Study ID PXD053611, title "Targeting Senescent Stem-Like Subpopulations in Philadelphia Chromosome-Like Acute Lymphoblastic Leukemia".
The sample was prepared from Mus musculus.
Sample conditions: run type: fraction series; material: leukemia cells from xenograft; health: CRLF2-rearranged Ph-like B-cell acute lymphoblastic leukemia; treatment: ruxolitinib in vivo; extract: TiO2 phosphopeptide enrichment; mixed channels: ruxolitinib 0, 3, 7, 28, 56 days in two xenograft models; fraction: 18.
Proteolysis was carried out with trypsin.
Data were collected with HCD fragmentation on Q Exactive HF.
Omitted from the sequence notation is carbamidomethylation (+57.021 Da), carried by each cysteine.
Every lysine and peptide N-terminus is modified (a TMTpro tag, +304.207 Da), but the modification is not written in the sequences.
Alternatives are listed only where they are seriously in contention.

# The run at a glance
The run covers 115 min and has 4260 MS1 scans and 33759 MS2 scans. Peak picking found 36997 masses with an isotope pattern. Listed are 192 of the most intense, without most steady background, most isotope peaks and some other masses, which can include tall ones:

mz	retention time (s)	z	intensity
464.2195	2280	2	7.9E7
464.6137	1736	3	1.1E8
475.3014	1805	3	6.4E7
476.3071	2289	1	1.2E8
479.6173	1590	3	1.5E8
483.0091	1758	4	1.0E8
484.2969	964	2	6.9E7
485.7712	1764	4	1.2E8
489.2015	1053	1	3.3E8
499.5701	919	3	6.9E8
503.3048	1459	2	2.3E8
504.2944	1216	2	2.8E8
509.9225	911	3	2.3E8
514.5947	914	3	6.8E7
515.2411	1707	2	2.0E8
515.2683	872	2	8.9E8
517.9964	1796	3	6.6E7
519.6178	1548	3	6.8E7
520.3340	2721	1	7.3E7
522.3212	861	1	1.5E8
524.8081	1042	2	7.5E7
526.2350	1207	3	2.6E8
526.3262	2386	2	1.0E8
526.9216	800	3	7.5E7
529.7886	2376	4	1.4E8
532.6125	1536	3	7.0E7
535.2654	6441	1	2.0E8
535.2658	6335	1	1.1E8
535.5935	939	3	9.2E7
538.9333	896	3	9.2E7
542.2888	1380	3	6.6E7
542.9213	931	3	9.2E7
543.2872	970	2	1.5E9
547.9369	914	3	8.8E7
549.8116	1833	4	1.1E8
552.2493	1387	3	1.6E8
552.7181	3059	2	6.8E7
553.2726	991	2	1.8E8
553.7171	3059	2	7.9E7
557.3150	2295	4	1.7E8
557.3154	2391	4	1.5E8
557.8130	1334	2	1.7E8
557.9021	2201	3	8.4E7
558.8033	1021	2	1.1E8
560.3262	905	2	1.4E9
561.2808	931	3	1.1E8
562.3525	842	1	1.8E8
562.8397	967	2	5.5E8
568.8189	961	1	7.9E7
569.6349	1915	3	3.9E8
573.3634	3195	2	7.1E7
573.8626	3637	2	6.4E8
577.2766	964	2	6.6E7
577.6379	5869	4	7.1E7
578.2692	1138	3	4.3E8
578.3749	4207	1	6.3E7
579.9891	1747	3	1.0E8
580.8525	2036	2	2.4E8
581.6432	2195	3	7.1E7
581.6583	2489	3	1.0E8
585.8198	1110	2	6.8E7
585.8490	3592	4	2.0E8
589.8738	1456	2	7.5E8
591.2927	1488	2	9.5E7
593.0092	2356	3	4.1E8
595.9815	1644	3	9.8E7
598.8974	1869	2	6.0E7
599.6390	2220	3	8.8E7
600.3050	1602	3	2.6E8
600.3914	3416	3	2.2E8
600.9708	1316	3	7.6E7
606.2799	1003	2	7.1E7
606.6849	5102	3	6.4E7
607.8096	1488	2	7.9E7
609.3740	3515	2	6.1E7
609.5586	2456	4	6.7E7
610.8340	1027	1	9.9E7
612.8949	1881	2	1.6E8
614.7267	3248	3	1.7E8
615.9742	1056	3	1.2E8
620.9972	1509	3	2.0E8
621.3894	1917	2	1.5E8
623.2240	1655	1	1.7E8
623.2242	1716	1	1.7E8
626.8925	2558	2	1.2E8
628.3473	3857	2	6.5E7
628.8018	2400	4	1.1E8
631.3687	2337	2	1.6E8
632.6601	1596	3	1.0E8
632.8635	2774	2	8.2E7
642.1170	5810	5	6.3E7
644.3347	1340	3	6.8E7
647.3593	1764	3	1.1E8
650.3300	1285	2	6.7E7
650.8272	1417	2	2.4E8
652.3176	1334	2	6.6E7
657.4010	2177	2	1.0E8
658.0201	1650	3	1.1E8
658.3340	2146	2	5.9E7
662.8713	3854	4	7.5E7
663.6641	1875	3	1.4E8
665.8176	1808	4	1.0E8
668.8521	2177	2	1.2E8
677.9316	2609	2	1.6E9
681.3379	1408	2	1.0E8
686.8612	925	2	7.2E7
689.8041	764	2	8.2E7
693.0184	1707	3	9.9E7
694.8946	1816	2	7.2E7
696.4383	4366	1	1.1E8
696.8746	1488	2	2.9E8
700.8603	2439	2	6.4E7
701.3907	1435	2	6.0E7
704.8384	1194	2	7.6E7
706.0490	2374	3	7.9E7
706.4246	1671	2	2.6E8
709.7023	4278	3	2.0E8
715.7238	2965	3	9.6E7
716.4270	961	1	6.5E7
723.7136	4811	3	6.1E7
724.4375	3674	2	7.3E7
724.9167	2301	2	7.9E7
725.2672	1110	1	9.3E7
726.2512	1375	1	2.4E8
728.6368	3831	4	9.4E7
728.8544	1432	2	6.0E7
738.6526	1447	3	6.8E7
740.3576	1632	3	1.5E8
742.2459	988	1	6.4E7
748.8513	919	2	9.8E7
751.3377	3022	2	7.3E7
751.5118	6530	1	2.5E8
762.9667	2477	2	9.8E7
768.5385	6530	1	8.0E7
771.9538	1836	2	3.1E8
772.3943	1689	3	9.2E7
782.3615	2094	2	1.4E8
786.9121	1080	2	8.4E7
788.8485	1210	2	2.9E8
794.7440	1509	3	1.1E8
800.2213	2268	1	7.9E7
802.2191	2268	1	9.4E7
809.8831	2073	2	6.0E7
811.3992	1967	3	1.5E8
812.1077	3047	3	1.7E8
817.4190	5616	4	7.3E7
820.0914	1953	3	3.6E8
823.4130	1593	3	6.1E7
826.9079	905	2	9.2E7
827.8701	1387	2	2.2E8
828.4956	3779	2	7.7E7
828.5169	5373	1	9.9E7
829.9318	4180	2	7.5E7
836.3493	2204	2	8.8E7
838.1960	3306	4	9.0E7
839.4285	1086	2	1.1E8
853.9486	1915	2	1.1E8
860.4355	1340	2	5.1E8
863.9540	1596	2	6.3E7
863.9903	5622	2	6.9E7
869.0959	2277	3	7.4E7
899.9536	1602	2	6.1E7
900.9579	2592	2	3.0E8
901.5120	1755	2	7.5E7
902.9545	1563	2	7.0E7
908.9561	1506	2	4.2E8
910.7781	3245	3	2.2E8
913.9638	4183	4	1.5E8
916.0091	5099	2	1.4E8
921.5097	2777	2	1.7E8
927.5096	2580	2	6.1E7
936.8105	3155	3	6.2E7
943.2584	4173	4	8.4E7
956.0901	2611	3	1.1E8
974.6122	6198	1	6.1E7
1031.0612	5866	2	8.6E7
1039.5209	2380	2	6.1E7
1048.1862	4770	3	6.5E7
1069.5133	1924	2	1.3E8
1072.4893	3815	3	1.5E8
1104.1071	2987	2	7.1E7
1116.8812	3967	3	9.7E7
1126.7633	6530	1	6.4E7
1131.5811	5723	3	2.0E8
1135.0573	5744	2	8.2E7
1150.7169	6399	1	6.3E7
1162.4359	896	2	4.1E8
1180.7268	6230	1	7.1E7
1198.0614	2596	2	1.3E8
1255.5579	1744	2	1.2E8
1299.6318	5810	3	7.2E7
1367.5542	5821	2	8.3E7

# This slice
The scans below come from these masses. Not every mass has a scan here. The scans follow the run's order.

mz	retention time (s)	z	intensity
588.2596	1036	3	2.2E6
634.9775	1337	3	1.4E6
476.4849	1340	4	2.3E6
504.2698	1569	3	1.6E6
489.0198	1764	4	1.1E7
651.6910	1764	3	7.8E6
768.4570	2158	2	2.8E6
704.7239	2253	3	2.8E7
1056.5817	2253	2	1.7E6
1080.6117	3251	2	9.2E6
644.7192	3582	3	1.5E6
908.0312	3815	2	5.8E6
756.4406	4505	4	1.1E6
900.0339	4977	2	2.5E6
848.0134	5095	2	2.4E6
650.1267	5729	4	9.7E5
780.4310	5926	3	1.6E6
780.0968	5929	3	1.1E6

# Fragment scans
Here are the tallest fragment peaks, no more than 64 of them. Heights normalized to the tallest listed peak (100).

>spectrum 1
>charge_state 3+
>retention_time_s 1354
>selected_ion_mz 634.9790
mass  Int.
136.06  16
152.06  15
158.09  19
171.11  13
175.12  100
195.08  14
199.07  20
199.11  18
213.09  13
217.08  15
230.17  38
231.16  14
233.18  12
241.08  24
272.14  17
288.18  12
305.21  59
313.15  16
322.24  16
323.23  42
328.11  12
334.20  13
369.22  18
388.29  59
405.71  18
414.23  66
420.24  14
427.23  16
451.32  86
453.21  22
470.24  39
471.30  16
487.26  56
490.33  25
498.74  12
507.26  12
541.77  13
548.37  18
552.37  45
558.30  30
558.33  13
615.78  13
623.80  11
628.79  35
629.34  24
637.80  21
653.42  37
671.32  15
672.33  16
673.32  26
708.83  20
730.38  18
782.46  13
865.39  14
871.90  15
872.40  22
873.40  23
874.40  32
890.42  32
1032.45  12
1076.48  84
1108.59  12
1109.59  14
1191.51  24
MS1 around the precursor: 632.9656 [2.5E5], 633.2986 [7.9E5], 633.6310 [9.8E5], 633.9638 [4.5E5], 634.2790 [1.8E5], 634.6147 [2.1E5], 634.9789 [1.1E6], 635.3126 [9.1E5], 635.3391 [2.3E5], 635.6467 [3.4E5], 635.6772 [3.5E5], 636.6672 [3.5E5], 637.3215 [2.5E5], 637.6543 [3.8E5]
Annotation: y1 +R = 175.12; y4 +PTN = 487.26; y5 +A = 558.30; y6 +A = 629.34; y7 +T = 730.38; y8 +C = 890.42; y10 +GE = 1076.48; y11 +D = 1191.51; b1++ +R = 231.16; b2++ +N = 288.18; b4++ +HD = 414.23; b6++ +GE = 507.26; b8++ +CT = 637.80; b9++ +A = 673.32; b10++ +A = 708.83; y1-NH3 = 158.09; y2-NH3 = 272.14; y4-NH3 = 470.24; b2-NH3 = 558.33; b4-NH3++ = 405.71; b6-NH3++ = 498.74; b8-H2O++ = 628.79; int PT-CO = 171.11; int PT = 199.11; int PTN = 313.15; whole tag = 305.21
Candidate peptides:
1. RNHDGECTAAPTNR	very strong, 99%

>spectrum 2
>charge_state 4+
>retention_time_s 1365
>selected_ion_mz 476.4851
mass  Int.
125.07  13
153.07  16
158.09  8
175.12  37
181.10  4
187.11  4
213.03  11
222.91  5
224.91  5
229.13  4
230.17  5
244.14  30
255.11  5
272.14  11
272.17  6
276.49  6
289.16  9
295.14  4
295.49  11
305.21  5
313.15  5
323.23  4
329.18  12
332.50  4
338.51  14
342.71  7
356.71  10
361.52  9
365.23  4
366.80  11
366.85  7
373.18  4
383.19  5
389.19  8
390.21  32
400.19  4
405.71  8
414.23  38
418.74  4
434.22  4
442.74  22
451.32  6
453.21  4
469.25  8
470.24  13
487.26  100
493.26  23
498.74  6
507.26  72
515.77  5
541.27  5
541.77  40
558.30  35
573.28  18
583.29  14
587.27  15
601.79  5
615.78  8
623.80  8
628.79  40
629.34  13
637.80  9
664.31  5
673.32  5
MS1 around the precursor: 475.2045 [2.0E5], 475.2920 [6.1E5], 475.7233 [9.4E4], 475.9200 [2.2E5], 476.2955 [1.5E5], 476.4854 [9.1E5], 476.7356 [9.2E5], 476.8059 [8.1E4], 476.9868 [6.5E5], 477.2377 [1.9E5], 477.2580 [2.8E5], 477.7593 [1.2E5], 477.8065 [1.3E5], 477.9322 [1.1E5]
The same neutral mass as scan 1, in a different charge state and at about the same time. Shared peaks include scan 1's b4++, b6++, b8++, b9++, y1, y4, y5 and y6.
Annotation: y1 +R = 175.12; y2 +N = 289.16; y3 +T = 390.21; y4 +P = 487.26; y4++ = 244.14; y5 +A = 558.30; y6 +A = 629.34; b3++ +RNH = 356.71; b4++ +D = 414.23; b4+++ = 276.49; b5++ +G = 442.74; b5+++ = 295.49; b6++ +E = 507.26; b6+++ = 338.51; b7++ +C = 587.27; b8++ +T = 637.80; b9++ +A = 673.32; y1-NH3 = 158.09; y2-NH3 = 272.14; y3-NH3 = 373.18; y4-H2O = 469.25; y4-NH3 = 470.24; y5-NH3 = 541.27; b4-NH3++ = 405.71; b5-NH3++ = 434.22; b6-NH3++ = 498.74; b8-H2O++ = 628.79; b9-H2O++ = 664.31; int PTN-H2O = 295.14; int PTN = 313.15; whole tag = 305.21
Candidate peptides:
1. RNHDGECTAAPTNR	very strong, 99%

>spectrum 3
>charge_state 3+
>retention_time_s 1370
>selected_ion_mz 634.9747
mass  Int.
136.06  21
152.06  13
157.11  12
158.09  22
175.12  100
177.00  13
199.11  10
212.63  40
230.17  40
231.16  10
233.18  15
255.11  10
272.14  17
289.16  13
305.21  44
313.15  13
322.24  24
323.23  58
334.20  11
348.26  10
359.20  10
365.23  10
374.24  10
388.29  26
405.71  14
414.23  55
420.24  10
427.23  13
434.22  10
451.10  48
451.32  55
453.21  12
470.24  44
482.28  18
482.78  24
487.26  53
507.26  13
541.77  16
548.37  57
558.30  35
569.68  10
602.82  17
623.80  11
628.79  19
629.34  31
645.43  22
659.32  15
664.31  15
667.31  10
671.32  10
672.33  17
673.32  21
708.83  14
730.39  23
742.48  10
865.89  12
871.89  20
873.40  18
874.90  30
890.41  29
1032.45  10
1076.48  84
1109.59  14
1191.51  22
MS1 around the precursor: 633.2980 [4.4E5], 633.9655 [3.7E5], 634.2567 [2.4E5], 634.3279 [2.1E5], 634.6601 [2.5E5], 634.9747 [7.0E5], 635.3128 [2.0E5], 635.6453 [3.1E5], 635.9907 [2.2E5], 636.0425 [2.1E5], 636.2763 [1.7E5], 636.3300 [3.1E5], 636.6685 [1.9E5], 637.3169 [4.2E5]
Same neutral mass as scan 2, at another charge and at about the same time. The peaks in common include that scan's b4++, b6++, b9++, y1, y2, y4, y5 and y6.
Annotation: y1 +R = 175.12; y2 +N = 289.16; y4 +PT = 487.26; y5 +A = 558.30; y6 +A = 629.34; y7 +T = 730.39; y8 +C = 890.41; y10 +GE = 1076.48; y11 +D = 1191.51; b1++ +R = 231.16; b4++ +NHD = 414.23; b6++ +GE = 507.26; b9++ +CTA = 673.32; b10++ +A = 708.83; y1-H2O = 157.11; y1-NH3 = 158.09; y2-NH3 = 272.14; y4-NH3 = 470.24; b4-NH3++ = 405.71; b5-NH3++ = 434.22; b8-H2O++ = 628.79; b9-H2O++ = 664.31; int PT = 199.11; int PTN = 313.15; whole tag = 305.21
Candidate peptides:
1. RNHDGECTAAPTNR	strong, 90%

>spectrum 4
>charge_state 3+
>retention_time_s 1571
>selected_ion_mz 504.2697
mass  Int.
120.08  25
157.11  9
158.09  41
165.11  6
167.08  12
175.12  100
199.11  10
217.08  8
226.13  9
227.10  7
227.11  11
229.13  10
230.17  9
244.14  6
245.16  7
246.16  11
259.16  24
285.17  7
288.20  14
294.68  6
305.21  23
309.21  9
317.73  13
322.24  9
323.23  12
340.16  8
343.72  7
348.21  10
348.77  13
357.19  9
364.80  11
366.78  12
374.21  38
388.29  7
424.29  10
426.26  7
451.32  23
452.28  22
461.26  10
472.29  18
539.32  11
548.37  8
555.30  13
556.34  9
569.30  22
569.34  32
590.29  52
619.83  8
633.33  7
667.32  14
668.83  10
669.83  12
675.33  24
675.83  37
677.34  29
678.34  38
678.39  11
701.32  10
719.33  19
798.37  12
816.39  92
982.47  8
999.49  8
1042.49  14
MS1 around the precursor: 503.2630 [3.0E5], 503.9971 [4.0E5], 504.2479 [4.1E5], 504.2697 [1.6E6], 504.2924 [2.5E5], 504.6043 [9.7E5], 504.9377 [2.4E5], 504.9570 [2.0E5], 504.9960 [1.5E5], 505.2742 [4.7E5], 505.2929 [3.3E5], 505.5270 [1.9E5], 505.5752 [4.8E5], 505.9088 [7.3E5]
Annotation: y1 +R = 175.12; y2 +A = 246.16; y3 +Q = 374.21; y5 +SE = 590.29; y6 +E = 719.33; y7 +P = 816.39; b1 +F = 452.28; b2 +S = 539.32; b3++ +R = 348.21; b5++ +PE = 461.26; b7++ +SE = 569.30; b8++ +Q = 633.33; y1-H2O = 157.11; y1-NH3 = 158.09; y2-NH3 = 229.13; y3-NH3 = 357.19; y6-H2O = 701.32; y7-H2O = 798.37; y9-NH3 = 1042.49; b3-NH3 = 678.39; a1 = 424.29; int PE-CO = 199.11; int ES = 217.08; int SR-H2O = 226.13; int PE = 227.10; int SR = 244.14; F immonium = 120.08; whole tag = 305.21
Candidate peptides:
1. FSRPESEQAR	very strong, 99%

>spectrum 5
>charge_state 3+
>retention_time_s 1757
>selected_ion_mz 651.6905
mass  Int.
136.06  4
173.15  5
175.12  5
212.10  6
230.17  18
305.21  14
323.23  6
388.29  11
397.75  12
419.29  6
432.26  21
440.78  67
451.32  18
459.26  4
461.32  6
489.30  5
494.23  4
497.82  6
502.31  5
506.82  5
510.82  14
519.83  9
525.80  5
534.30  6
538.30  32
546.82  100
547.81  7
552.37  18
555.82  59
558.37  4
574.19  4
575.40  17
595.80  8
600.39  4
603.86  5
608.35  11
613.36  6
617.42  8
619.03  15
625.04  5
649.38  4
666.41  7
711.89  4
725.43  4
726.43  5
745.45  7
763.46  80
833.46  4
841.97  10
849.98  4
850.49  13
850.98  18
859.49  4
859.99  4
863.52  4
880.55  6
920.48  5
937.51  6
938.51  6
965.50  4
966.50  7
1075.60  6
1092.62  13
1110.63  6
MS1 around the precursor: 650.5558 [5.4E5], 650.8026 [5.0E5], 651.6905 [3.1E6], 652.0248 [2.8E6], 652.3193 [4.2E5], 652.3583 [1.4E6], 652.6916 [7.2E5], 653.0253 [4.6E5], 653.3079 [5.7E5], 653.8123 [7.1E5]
Annotation: y1 +K = 451.32; y2 +T = 552.37; y3 +N = 666.41; y4 +P = 763.46; b1 +R = 461.32; b2 +R = 617.42; b7++ = 595.80; y3-NH3 = 649.38; y4-H2O = 745.45; b2-NH3 = 600.39; b4-NH3++ = 397.75; b5-H3PO4 = 880.55; b5-H3PO4++ = 440.78; b6-H3PO4++ = 489.30; b7-H3PO4 = 1092.62; b7-H3PO4++ = 546.82; p-H3PO4+++ = 619.03; int PN = 212.10; int PPS(ph)PD = 574.19; whole tag = 305.21
Candidate peptides:
1. RRPPS(ph)PDPNTK	strong, 95%

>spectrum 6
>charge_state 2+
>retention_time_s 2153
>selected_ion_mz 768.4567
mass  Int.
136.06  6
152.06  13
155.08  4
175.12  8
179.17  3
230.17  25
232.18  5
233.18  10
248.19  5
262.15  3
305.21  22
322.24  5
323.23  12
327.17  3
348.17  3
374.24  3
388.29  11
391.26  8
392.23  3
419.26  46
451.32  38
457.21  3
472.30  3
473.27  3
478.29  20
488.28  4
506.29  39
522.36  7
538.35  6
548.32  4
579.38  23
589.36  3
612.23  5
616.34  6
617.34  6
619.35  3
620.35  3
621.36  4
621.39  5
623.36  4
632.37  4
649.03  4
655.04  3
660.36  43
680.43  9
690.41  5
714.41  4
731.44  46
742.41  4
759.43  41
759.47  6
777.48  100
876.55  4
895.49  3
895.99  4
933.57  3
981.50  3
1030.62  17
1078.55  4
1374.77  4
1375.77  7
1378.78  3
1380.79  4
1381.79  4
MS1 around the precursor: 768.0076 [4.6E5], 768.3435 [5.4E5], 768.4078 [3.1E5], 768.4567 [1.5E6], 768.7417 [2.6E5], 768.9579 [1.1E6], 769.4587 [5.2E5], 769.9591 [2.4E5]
Annotation: y1 +K = 451.32; y2 +A = 522.36; y3 +G = 579.38; y7++ = 472.30; y8 +S = 1030.62; b2 +SN = 506.29; b2-H2O = 488.28; a2 = 478.29; whole tag = 305.21
Candidate peptides:
1. SNSIGPPGAK	weak, 55%

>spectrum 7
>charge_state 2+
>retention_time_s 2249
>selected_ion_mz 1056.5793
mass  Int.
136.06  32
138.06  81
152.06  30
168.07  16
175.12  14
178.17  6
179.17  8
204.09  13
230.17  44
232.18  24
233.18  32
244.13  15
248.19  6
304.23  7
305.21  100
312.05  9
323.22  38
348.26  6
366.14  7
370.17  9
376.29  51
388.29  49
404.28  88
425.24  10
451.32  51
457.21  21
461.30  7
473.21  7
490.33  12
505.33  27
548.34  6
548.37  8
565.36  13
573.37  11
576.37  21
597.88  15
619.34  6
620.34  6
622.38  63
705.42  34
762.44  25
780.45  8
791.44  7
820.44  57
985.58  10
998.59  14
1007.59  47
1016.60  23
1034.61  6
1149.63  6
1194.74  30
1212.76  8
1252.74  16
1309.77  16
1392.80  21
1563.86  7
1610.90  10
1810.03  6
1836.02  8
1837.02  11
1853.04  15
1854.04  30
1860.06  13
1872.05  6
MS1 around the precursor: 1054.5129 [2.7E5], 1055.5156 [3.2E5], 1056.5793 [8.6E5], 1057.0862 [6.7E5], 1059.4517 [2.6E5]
Annotation: y1 +K = 451.32; y2 +N = 565.36; y3 +G = 622.38; b1 +V = 404.28; b2 +T = 505.33; b3 +A = 576.37; b4 +E = 705.42; b5 +D = 820.44; b6 +K = 1252.74; b7 +G = 1309.77; y2-NH3 = 548.34; y5-H3PO4 = 762.44; y6-H3PO4 = 1194.74; y6-H3PO4++ = 597.88; y10-H3PO4 = 1610.90; b8-H3PO4 = 1392.80; b10-H3PO4 = 1563.86; a1 = 376.29; a3 = 548.37; p-H3PO4++ = 1007.59; int KG = 490.33; whole tag = 305.21
Candidate peptides:
1. VTAEDKGT(ph)GNK	very strong, 99%

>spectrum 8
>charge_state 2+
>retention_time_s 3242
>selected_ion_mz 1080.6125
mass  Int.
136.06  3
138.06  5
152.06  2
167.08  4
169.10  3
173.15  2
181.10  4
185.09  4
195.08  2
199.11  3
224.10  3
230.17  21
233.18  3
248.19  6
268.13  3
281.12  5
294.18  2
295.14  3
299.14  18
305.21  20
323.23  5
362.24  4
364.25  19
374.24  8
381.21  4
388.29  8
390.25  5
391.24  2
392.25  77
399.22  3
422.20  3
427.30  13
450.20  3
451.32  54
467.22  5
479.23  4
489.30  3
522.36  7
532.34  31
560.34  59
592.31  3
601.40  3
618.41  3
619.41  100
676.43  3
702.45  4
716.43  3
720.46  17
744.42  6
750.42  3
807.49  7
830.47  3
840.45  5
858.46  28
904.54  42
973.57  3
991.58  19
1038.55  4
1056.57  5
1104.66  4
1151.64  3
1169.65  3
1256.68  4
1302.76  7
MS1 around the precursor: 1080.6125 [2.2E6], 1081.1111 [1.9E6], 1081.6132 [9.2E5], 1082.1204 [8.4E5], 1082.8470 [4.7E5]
Annotation: y1 +K = 451.32; y2 +A = 522.36; y3 +P = 619.41; y4 +T = 720.46; y5 +S = 807.49; y6 +P = 904.54; y7 +S = 991.58; y8 +L = 1104.66; y10 +PT = 1302.76; b1 +S = 392.25; b2 +P = 489.30; b3 +A = 560.34; b5 +PS = 744.42; b6 +N = 858.46; b8 +PT = 1056.57; b9 +L = 1169.65; b10 +S = 1256.68; y3-H2O = 601.40; y4-H2O = 702.45; y7-H2O = 973.57; b6-H2O = 840.45; b8-H2O = 1038.55; b9-H2O = 1151.64; a1 = 364.25; a3 = 532.34; a5 = 716.43; a6 = 830.47; int PS-H2O = 167.08; int PA = 169.10; int PT-H2O = 181.10; int PS = 185.09; int PT = 199.11; int PSN-H2O = 281.12; int PSN = 299.14; int PTLS = 399.22; int PAPSN = 467.22; whole tag = 305.21
Candidate peptides:
1. SPAPSNPTLSPSTPAK	very strong, 99%

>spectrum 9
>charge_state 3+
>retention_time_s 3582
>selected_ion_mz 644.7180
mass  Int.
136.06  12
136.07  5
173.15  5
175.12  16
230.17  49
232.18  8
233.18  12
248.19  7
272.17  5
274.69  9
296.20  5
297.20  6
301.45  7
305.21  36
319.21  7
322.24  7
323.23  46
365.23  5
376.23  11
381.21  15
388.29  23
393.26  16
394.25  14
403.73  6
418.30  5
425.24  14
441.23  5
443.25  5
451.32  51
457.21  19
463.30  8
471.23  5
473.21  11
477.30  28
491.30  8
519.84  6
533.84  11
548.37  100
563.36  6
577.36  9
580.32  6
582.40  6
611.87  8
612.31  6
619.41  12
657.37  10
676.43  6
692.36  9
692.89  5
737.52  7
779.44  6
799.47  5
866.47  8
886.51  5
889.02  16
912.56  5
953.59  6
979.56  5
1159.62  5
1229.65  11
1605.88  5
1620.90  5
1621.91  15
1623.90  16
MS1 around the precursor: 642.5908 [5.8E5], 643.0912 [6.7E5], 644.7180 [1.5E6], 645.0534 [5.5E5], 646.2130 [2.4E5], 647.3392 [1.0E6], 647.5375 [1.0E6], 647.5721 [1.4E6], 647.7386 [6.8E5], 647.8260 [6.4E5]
Annotation: y1 +K = 451.32; y2 +P = 548.37; y2++ = 274.69; y3 +A = 619.41; y4 +C = 779.44; y5 +S = 866.47; y6 +L = 979.56; b1 +K = 737.52; b3 +SE = 953.59; b3++ = 477.30; b4++ +L = 533.84; b5++ +S = 577.36; b6++ +C = 657.37; b7++ +A = 692.89; whole tag = 305.21
Candidate peptides:
1. KSELSCAPK	very strong, 99%

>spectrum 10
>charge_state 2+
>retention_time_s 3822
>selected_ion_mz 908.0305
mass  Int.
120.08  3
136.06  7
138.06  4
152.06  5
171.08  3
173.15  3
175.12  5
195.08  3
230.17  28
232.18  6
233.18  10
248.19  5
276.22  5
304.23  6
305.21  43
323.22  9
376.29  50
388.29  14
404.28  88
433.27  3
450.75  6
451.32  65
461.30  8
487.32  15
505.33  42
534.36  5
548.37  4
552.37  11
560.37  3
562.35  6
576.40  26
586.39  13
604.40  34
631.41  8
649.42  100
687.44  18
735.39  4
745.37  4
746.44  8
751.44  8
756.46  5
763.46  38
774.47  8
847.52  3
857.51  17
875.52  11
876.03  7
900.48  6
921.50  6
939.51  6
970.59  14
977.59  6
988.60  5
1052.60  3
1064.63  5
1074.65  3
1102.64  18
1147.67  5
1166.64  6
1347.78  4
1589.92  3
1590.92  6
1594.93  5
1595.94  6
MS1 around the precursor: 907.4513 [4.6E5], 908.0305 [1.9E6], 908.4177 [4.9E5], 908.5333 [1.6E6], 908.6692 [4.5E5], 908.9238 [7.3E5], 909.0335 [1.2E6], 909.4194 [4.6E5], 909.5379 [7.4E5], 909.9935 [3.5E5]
Annotation: y1 +K = 451.32; y2 +T = 552.37; y3 +P = 649.42; y4 +N = 763.46; y6 +TI = 977.59; y7 +S = 1064.63; b1 +V = 404.28; b2 +T = 505.33; b3 +V = 604.40; b4 +M(ox) = 751.44; b6 +ST = 939.51; b7 +I = 1052.60; b8 +N = 1166.64; y2-H2O = 534.36; y3-H2O = 631.41; y4-NH3 = 746.44; y8-CH4SO = 1147.67; y10-CH4SO = 1347.78; b2-H2O = 487.32; b3-H2O = 586.39; b4-CH4SO = 687.44; b5-CH4SO = 774.47; b6-CH4SO = 875.52; b6-H2O = 921.50; b7-CH4SO = 988.60; b8-CH4SO = 1102.64; a1 = 376.29; a3 = 576.40; p-CH4SO++ = 876.03; whole tag = 305.21
Candidate peptides:
1. VTVM(ox)STINPTK	very strong, 99%

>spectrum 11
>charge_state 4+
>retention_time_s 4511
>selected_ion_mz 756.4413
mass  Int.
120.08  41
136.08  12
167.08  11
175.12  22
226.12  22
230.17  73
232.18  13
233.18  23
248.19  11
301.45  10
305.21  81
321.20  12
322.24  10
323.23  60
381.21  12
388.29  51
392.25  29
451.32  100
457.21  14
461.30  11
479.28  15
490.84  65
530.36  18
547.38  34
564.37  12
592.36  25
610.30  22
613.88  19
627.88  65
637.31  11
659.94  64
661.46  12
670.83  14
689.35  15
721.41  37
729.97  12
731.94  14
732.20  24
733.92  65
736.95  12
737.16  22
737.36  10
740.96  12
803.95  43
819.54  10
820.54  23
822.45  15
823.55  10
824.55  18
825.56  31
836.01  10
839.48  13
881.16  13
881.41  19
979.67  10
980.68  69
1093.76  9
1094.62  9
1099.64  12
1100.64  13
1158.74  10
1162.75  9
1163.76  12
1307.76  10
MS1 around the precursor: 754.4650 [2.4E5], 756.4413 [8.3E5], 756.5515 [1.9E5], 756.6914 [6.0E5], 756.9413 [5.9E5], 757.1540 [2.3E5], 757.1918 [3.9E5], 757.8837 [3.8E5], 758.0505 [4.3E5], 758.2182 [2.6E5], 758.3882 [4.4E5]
Annotation: y1 +K = 451.32; y3 +PK = 980.68; y3++ = 490.84; y4 +L = 1093.76; y4++ = 547.38; y6++ +PQ = 659.94; b1 +S = 392.25; b2 +S = 479.28; b3 +I = 592.36; b4 +E = 721.41; b5 +T = 822.45; b6++ +K = 627.88; b8++ +PD = 733.92; y8-H3PO4++ = 729.97; y10-H3PO4++ = 836.01; b10-H3PO4++ = 803.95; a3 = 564.37; p-H3PO4++++ = 731.94; int PQ = 226.12; int KP = 530.36; whole tag = 305.21; p-H3PO4++++ isotope = 732.20
Candidate peptides:
1. SSIETKPDAS(ph)PQLPKK	very strong, 99%

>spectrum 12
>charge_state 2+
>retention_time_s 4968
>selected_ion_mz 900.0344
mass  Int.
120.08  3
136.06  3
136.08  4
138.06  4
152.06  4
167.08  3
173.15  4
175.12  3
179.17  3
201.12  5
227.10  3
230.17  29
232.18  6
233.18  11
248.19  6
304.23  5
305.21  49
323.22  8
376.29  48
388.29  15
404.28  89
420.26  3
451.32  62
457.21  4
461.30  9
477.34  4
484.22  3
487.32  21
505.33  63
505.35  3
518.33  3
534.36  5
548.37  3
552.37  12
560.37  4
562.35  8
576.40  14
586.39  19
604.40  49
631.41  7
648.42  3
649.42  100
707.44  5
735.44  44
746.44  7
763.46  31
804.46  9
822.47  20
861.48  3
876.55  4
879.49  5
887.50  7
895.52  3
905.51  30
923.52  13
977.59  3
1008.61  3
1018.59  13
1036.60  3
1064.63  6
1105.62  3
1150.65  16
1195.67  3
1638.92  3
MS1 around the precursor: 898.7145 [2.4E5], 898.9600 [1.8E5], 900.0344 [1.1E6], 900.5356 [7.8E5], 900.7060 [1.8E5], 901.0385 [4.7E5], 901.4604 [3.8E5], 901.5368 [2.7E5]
Relative to scan 10, the neutral mass is about 15.99 Da lighter. Recurring here: scan 10's b2, b3, y1, y2, y3, y4, y6 and y7. Shifted by that mass: that scan's b4 to 735.44, b6 to 923.52, b7 to 1036.60, b8 to 1150.65.
Annotation: y1 +K = 451.32; y2 +T = 552.37; y3 +P = 649.42; y4 +N = 763.46; y5 +I = 876.55; y6 +T = 977.59; y7 +S = 1064.63; y8 +M = 1195.67; b1 +V = 404.28; b2 +T = 505.33; b3 +V = 604.40; b4 +M = 735.44; b5 +S = 822.47; b6 +T = 923.52; b7 +I = 1036.60; b8 +N = 1150.65; y2-H2O = 534.36; y3-H2O = 631.41; y4-NH3 = 746.44; b2-H2O = 487.32; b3-H2O = 586.39; b5-H2O = 804.46; b6-H2O = 905.51; b7-H2O = 1018.59; a1 = 376.29; a2 = 477.34; a3 = 576.40; a4 = 707.44; a6 = 895.52; a7 = 1008.61; int TV = 201.12; whole tag = 305.21
Candidate peptides:
1. VTVMSTINPTK	very strong, 99%

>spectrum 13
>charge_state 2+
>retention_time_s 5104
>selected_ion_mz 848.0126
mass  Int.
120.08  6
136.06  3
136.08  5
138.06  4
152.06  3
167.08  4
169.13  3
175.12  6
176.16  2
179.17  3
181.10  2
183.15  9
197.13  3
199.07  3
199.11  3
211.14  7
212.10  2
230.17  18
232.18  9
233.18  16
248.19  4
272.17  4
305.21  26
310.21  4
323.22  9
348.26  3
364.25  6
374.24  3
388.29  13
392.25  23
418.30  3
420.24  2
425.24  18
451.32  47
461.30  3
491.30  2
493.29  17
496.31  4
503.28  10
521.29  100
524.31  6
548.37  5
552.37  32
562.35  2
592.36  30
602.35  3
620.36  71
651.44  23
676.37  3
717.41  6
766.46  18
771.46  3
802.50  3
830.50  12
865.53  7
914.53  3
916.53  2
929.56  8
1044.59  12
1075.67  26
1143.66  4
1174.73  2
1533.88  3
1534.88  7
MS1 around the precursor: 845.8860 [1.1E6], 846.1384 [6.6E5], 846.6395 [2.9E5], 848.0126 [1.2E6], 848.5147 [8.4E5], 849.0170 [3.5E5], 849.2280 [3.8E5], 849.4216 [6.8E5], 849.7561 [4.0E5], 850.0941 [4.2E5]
Annotation: y1 +K = 451.32; y2 +T = 552.37; y3 +V = 651.44; y4 +D = 766.46; y5 +V = 865.53; y7 +PL = 1075.67; y8 +V = 1174.73; b1 +S = 392.25; b2 +E = 521.29; b3 +V = 620.36; b4 +P = 717.41; b5 +L = 830.50; b6 +V = 929.56; b7 +D = 1044.59; b8 +V = 1143.66; b2-H2O = 503.28; b3-H2O = 602.35; a1 = 364.25; a2 = 493.29; a3 = 592.36; a5 = 802.50; int VP-CO = 169.13; int PL-CO = 183.15; int VP = 197.13; int PL = 211.14; int VPL = 310.21; int PLVD = 425.24; int PLVDV = 524.31; whole tag = 305.21
Candidate peptides:
1. SEVPLVDVTK	very strong, 99%

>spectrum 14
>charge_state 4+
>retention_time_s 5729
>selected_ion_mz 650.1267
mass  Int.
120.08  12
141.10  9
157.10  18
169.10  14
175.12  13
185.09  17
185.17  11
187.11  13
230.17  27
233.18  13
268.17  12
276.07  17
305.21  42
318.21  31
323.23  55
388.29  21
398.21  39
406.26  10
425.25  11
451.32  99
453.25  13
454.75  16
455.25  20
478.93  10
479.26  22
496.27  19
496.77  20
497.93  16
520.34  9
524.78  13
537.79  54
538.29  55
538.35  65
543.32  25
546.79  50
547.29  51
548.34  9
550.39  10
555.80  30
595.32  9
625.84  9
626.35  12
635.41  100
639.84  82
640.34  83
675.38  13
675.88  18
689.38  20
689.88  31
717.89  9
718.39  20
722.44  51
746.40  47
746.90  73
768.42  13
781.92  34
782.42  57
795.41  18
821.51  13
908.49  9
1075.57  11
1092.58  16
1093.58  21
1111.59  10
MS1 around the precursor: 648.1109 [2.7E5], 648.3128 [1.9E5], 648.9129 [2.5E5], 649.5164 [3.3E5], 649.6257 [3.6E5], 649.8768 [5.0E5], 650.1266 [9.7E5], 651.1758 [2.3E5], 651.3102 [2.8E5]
Annotation: y1 +K = 451.32; y2 +S = 538.35; y3 +P = 635.41; y3++ = 318.21; y4 +S = 722.44; y5 +V = 821.51; b1 +T = 406.26; b2 +H = 543.32; b4 +HD = 795.41; b4++ = 398.21; b5 +L = 908.49; b5++ = 454.75; b7++ +TT = 555.80; b9++ +PA = 639.84; b10++ +V = 689.38; b11++ +G = 717.89; b11+++ = 478.93; b12++ +G = 746.40; b12+++ = 497.93; b13++ +A = 781.92; y2-H2O = 520.34; b6-H2O++ = 496.27; b7-H2O = 1092.58; b7-H2O++ = 546.79; b8-H2O++ = 595.32; int PA-CO = 141.10; int VG = 157.10; int PA = 169.10; int SP = 185.09; int VS = 187.11; int PAV = 268.17; int PAVGGA = 453.25; whole tag = 305.21; b5++ isotope = 455.25; b11+++ isotope = 479.26; b6-H2O++ isotope = 496.77; b7-H2O++ isotope = 547.29; b9++ isotope = 640.34; b10++ isotope = 689.88; b11++ isotope = 718.39; b12++ isotope = 746.90; b13++ isotope = 782.42; b7-H2O isotope = 1093.58
Candidate peptides:
1. THHDLTTPAVGGAVLVSPSK isolated at M+2	very strong, 99%

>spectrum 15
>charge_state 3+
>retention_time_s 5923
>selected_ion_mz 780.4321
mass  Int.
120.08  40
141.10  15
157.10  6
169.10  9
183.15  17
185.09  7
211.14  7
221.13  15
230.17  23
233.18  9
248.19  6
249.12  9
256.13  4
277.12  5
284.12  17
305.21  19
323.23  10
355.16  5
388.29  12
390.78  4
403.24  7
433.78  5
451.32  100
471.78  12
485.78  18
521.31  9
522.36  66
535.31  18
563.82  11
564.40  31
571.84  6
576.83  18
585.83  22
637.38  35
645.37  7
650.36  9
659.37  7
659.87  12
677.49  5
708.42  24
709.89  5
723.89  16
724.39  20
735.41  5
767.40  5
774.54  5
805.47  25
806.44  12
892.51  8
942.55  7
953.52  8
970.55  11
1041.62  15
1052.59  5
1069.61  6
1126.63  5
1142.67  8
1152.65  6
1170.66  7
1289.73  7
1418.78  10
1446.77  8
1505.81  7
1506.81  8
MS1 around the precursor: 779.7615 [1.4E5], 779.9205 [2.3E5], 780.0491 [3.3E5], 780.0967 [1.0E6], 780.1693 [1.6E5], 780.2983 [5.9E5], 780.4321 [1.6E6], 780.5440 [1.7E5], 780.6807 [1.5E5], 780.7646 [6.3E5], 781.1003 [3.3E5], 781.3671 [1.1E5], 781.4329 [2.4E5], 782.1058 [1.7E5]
Annotation: y1 +K = 451.32; y2 +A = 522.36; y3 +D = 637.38; y4 +A = 708.42; y5 +P = 805.47; y5++ = 403.24; y6 +S = 892.51; b6 = 970.55; b6++ = 485.78; b7 +V = 1069.61; b7++ = 535.31; b8 +T = 1170.66; b8++ = 585.83; b9++ +F = 659.37; b10 +E = 1446.77; b10++ = 723.89; b11++ +S = 767.40; b4-NH3 = 735.41; b5-NH3 = 806.44; b6-NH3 = 953.52; b7-NH3 = 1052.59; b8-H2O = 1152.65; b8-H2O++ = 576.83; b9-H2O++ = 650.36; a6 = 942.55; a7 = 1041.62; a8 = 1142.67; a10 = 1418.78; int PA-CO = 141.10; int SP-CO = 157.10; int PA = 169.10; int SP = 185.09; int TF-CO = 221.13; int TF = 249.12; int SPA = 256.13; int FE = 277.12; int PAD = 284.12; int PADA = 355.16; F immonium = 120.08; whole tag = 305.21; b9++ isotope = 659.87; b10++ isotope = 724.39
Candidate peptides:
1. SRGFAFVTFESPADAK isolated at M+1	very strong, 99%

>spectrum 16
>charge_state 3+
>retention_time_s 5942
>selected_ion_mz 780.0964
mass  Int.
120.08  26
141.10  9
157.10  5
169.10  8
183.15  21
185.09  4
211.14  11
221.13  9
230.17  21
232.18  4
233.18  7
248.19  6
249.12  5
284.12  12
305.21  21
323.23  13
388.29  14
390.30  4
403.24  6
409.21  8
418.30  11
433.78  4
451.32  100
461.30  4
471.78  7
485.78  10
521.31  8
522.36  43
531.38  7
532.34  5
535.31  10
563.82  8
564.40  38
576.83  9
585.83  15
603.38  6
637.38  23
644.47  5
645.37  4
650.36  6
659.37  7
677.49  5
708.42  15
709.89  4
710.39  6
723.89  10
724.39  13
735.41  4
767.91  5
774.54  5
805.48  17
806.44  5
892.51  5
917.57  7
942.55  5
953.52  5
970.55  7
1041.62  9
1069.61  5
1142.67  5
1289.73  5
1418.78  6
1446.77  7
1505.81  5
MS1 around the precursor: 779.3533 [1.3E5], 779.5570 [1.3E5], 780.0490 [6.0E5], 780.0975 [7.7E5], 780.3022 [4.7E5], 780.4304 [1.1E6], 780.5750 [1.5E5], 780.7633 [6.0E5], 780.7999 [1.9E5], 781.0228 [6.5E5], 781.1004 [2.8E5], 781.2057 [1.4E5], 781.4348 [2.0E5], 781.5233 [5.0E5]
Annotation: y1 +K = 451.32; y2 +A = 522.36; y3 +D = 637.38; y4 +A = 708.42; y5 +P = 805.48; y5++ = 403.24; y6 +S = 892.51; b6 = 970.55; b6++ = 485.78; b7 +V = 1069.61; b7++ = 535.31; b8++ +T = 585.83; b9++ +F = 659.37; b10 +E = 1446.77; b10++ = 723.89; b4-NH3 = 735.41; b5-NH3 = 806.44; b6-NH3 = 953.52; b8-H2O++ = 576.83; b9-H2O++ = 650.36; a6 = 942.55; a7 = 1041.62; a10 = 1418.78; int PA-CO = 141.10; int SP-CO = 157.10; int PA = 169.10; int SP = 185.09; int TF-CO = 221.13; int TF = 249.12; int PAD = 284.12; F immonium = 120.08; whole tag = 305.21; b10++ isotope = 724.39
Candidate peptides:
1. SRGFAFVTFESPADAK	very strong, 99%

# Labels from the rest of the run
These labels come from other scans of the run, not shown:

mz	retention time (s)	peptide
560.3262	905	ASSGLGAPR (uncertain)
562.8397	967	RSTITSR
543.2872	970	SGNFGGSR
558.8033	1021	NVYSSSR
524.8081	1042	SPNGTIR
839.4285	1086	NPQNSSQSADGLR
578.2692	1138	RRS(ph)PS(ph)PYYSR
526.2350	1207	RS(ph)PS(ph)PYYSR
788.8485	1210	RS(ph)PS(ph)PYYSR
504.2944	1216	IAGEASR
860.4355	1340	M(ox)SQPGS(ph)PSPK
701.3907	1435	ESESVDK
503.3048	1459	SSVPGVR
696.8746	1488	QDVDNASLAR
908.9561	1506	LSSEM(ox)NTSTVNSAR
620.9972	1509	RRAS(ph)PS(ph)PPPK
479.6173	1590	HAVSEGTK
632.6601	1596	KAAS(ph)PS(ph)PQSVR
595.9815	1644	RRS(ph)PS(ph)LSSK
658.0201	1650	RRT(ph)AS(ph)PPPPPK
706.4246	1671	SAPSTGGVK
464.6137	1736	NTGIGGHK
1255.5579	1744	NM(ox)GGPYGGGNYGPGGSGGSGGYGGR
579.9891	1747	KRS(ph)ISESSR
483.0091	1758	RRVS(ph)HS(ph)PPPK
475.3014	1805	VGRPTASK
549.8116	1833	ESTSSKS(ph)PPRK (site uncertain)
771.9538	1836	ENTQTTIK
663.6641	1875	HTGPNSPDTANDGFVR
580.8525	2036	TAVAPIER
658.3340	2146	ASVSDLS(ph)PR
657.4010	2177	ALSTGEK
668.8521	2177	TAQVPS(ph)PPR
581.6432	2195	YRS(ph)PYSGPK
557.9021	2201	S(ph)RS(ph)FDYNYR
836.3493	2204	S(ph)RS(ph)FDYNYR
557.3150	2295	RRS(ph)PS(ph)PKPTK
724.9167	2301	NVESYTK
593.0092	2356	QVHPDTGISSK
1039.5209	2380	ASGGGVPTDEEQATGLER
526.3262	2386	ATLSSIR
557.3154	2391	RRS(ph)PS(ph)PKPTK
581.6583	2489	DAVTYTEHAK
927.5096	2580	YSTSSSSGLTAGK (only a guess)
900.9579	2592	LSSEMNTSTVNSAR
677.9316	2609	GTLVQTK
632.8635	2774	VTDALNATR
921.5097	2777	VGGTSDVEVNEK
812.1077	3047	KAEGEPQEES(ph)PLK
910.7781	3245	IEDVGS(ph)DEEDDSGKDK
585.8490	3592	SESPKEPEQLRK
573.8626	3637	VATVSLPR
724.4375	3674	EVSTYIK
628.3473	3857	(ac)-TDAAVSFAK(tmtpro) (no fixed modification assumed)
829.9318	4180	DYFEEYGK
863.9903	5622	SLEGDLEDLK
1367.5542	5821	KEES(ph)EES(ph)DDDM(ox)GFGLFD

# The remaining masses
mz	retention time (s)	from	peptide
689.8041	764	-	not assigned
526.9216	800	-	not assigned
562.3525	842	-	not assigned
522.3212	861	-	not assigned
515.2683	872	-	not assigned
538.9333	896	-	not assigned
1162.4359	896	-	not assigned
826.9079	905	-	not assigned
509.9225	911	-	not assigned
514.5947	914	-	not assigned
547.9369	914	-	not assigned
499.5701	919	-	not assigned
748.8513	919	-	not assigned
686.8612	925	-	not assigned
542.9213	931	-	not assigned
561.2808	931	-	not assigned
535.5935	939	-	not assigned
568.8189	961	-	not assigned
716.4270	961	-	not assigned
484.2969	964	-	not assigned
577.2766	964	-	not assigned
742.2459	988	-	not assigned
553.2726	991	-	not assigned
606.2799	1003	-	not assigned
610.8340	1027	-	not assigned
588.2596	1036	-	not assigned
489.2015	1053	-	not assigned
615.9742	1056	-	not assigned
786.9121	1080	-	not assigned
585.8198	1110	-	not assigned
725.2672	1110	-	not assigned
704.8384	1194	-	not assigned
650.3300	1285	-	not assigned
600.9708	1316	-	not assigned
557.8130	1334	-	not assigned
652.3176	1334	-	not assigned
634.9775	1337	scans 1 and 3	RNHDGECTAAPTNR
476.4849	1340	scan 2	RNHDGECTAAPTNR
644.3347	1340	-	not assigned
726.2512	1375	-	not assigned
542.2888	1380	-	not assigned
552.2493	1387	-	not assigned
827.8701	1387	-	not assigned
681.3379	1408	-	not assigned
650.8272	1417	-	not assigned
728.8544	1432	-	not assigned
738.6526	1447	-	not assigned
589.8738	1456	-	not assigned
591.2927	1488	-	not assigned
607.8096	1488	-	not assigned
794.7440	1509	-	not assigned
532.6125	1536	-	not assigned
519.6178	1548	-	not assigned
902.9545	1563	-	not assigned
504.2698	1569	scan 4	FSRPESEQAR
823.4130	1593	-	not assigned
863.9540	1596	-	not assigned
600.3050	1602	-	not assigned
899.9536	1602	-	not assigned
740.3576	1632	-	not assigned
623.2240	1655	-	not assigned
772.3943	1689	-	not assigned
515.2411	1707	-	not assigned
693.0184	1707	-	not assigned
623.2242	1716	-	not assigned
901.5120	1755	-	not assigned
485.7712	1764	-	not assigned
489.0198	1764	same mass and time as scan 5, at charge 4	RRPPS(ph)PDPNTK
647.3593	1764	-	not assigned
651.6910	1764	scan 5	RRPPS(ph)PDPNTK
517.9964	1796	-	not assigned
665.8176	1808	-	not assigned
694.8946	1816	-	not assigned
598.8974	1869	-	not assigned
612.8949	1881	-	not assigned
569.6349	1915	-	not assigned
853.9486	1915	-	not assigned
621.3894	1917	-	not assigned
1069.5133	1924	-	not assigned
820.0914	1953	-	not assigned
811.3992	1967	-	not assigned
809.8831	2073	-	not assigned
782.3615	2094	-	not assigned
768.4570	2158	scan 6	SNSIGPPGAK (uncertain)
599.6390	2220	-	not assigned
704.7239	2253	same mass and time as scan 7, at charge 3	VTAEDKGT(ph)GNK
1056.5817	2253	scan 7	VTAEDKGT(ph)GNK
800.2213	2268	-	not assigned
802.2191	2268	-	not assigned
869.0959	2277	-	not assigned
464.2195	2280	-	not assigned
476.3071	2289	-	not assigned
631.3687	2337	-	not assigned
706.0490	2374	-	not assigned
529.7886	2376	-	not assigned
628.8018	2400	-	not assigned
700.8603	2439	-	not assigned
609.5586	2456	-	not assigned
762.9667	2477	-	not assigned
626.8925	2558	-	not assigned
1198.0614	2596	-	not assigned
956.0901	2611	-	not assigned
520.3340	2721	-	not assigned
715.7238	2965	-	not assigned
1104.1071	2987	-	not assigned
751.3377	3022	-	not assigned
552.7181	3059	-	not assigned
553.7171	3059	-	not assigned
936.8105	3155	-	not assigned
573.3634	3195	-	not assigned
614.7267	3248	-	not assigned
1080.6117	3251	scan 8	SPAPSNPTLSPSTPAK
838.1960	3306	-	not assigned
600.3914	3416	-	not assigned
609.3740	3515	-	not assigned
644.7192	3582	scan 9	KSELSCAPK
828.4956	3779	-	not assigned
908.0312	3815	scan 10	VTVM(ox)STINPTK
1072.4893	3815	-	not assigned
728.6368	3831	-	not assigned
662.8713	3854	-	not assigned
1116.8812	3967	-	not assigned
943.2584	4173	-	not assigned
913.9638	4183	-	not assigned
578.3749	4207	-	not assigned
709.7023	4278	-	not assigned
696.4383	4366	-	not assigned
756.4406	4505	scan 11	SSIETKPDAS(ph)PQLPKK
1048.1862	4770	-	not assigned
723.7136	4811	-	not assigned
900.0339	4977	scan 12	VTVMSTINPTK
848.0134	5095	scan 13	SEVPLVDVTK
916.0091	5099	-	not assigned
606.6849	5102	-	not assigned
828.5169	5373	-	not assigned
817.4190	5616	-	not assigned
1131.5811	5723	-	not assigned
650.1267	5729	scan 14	THHDLTTPAVGGAVLVSPSK isolated at M+2
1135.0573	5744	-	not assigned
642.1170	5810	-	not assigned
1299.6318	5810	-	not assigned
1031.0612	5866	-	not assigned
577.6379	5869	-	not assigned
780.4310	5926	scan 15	SRGFAFVTFESPADAK isolated at M+1
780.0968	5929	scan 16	SRGFAFVTFESPADAK
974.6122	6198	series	likely a PEG-type polymer or detergent, one of a series 44.026 Da apart in neutral mass
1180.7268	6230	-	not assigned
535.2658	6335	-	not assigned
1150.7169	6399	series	likely a PEG-type polymer or detergent, one of a series 44.026 Da apart in neutral mass
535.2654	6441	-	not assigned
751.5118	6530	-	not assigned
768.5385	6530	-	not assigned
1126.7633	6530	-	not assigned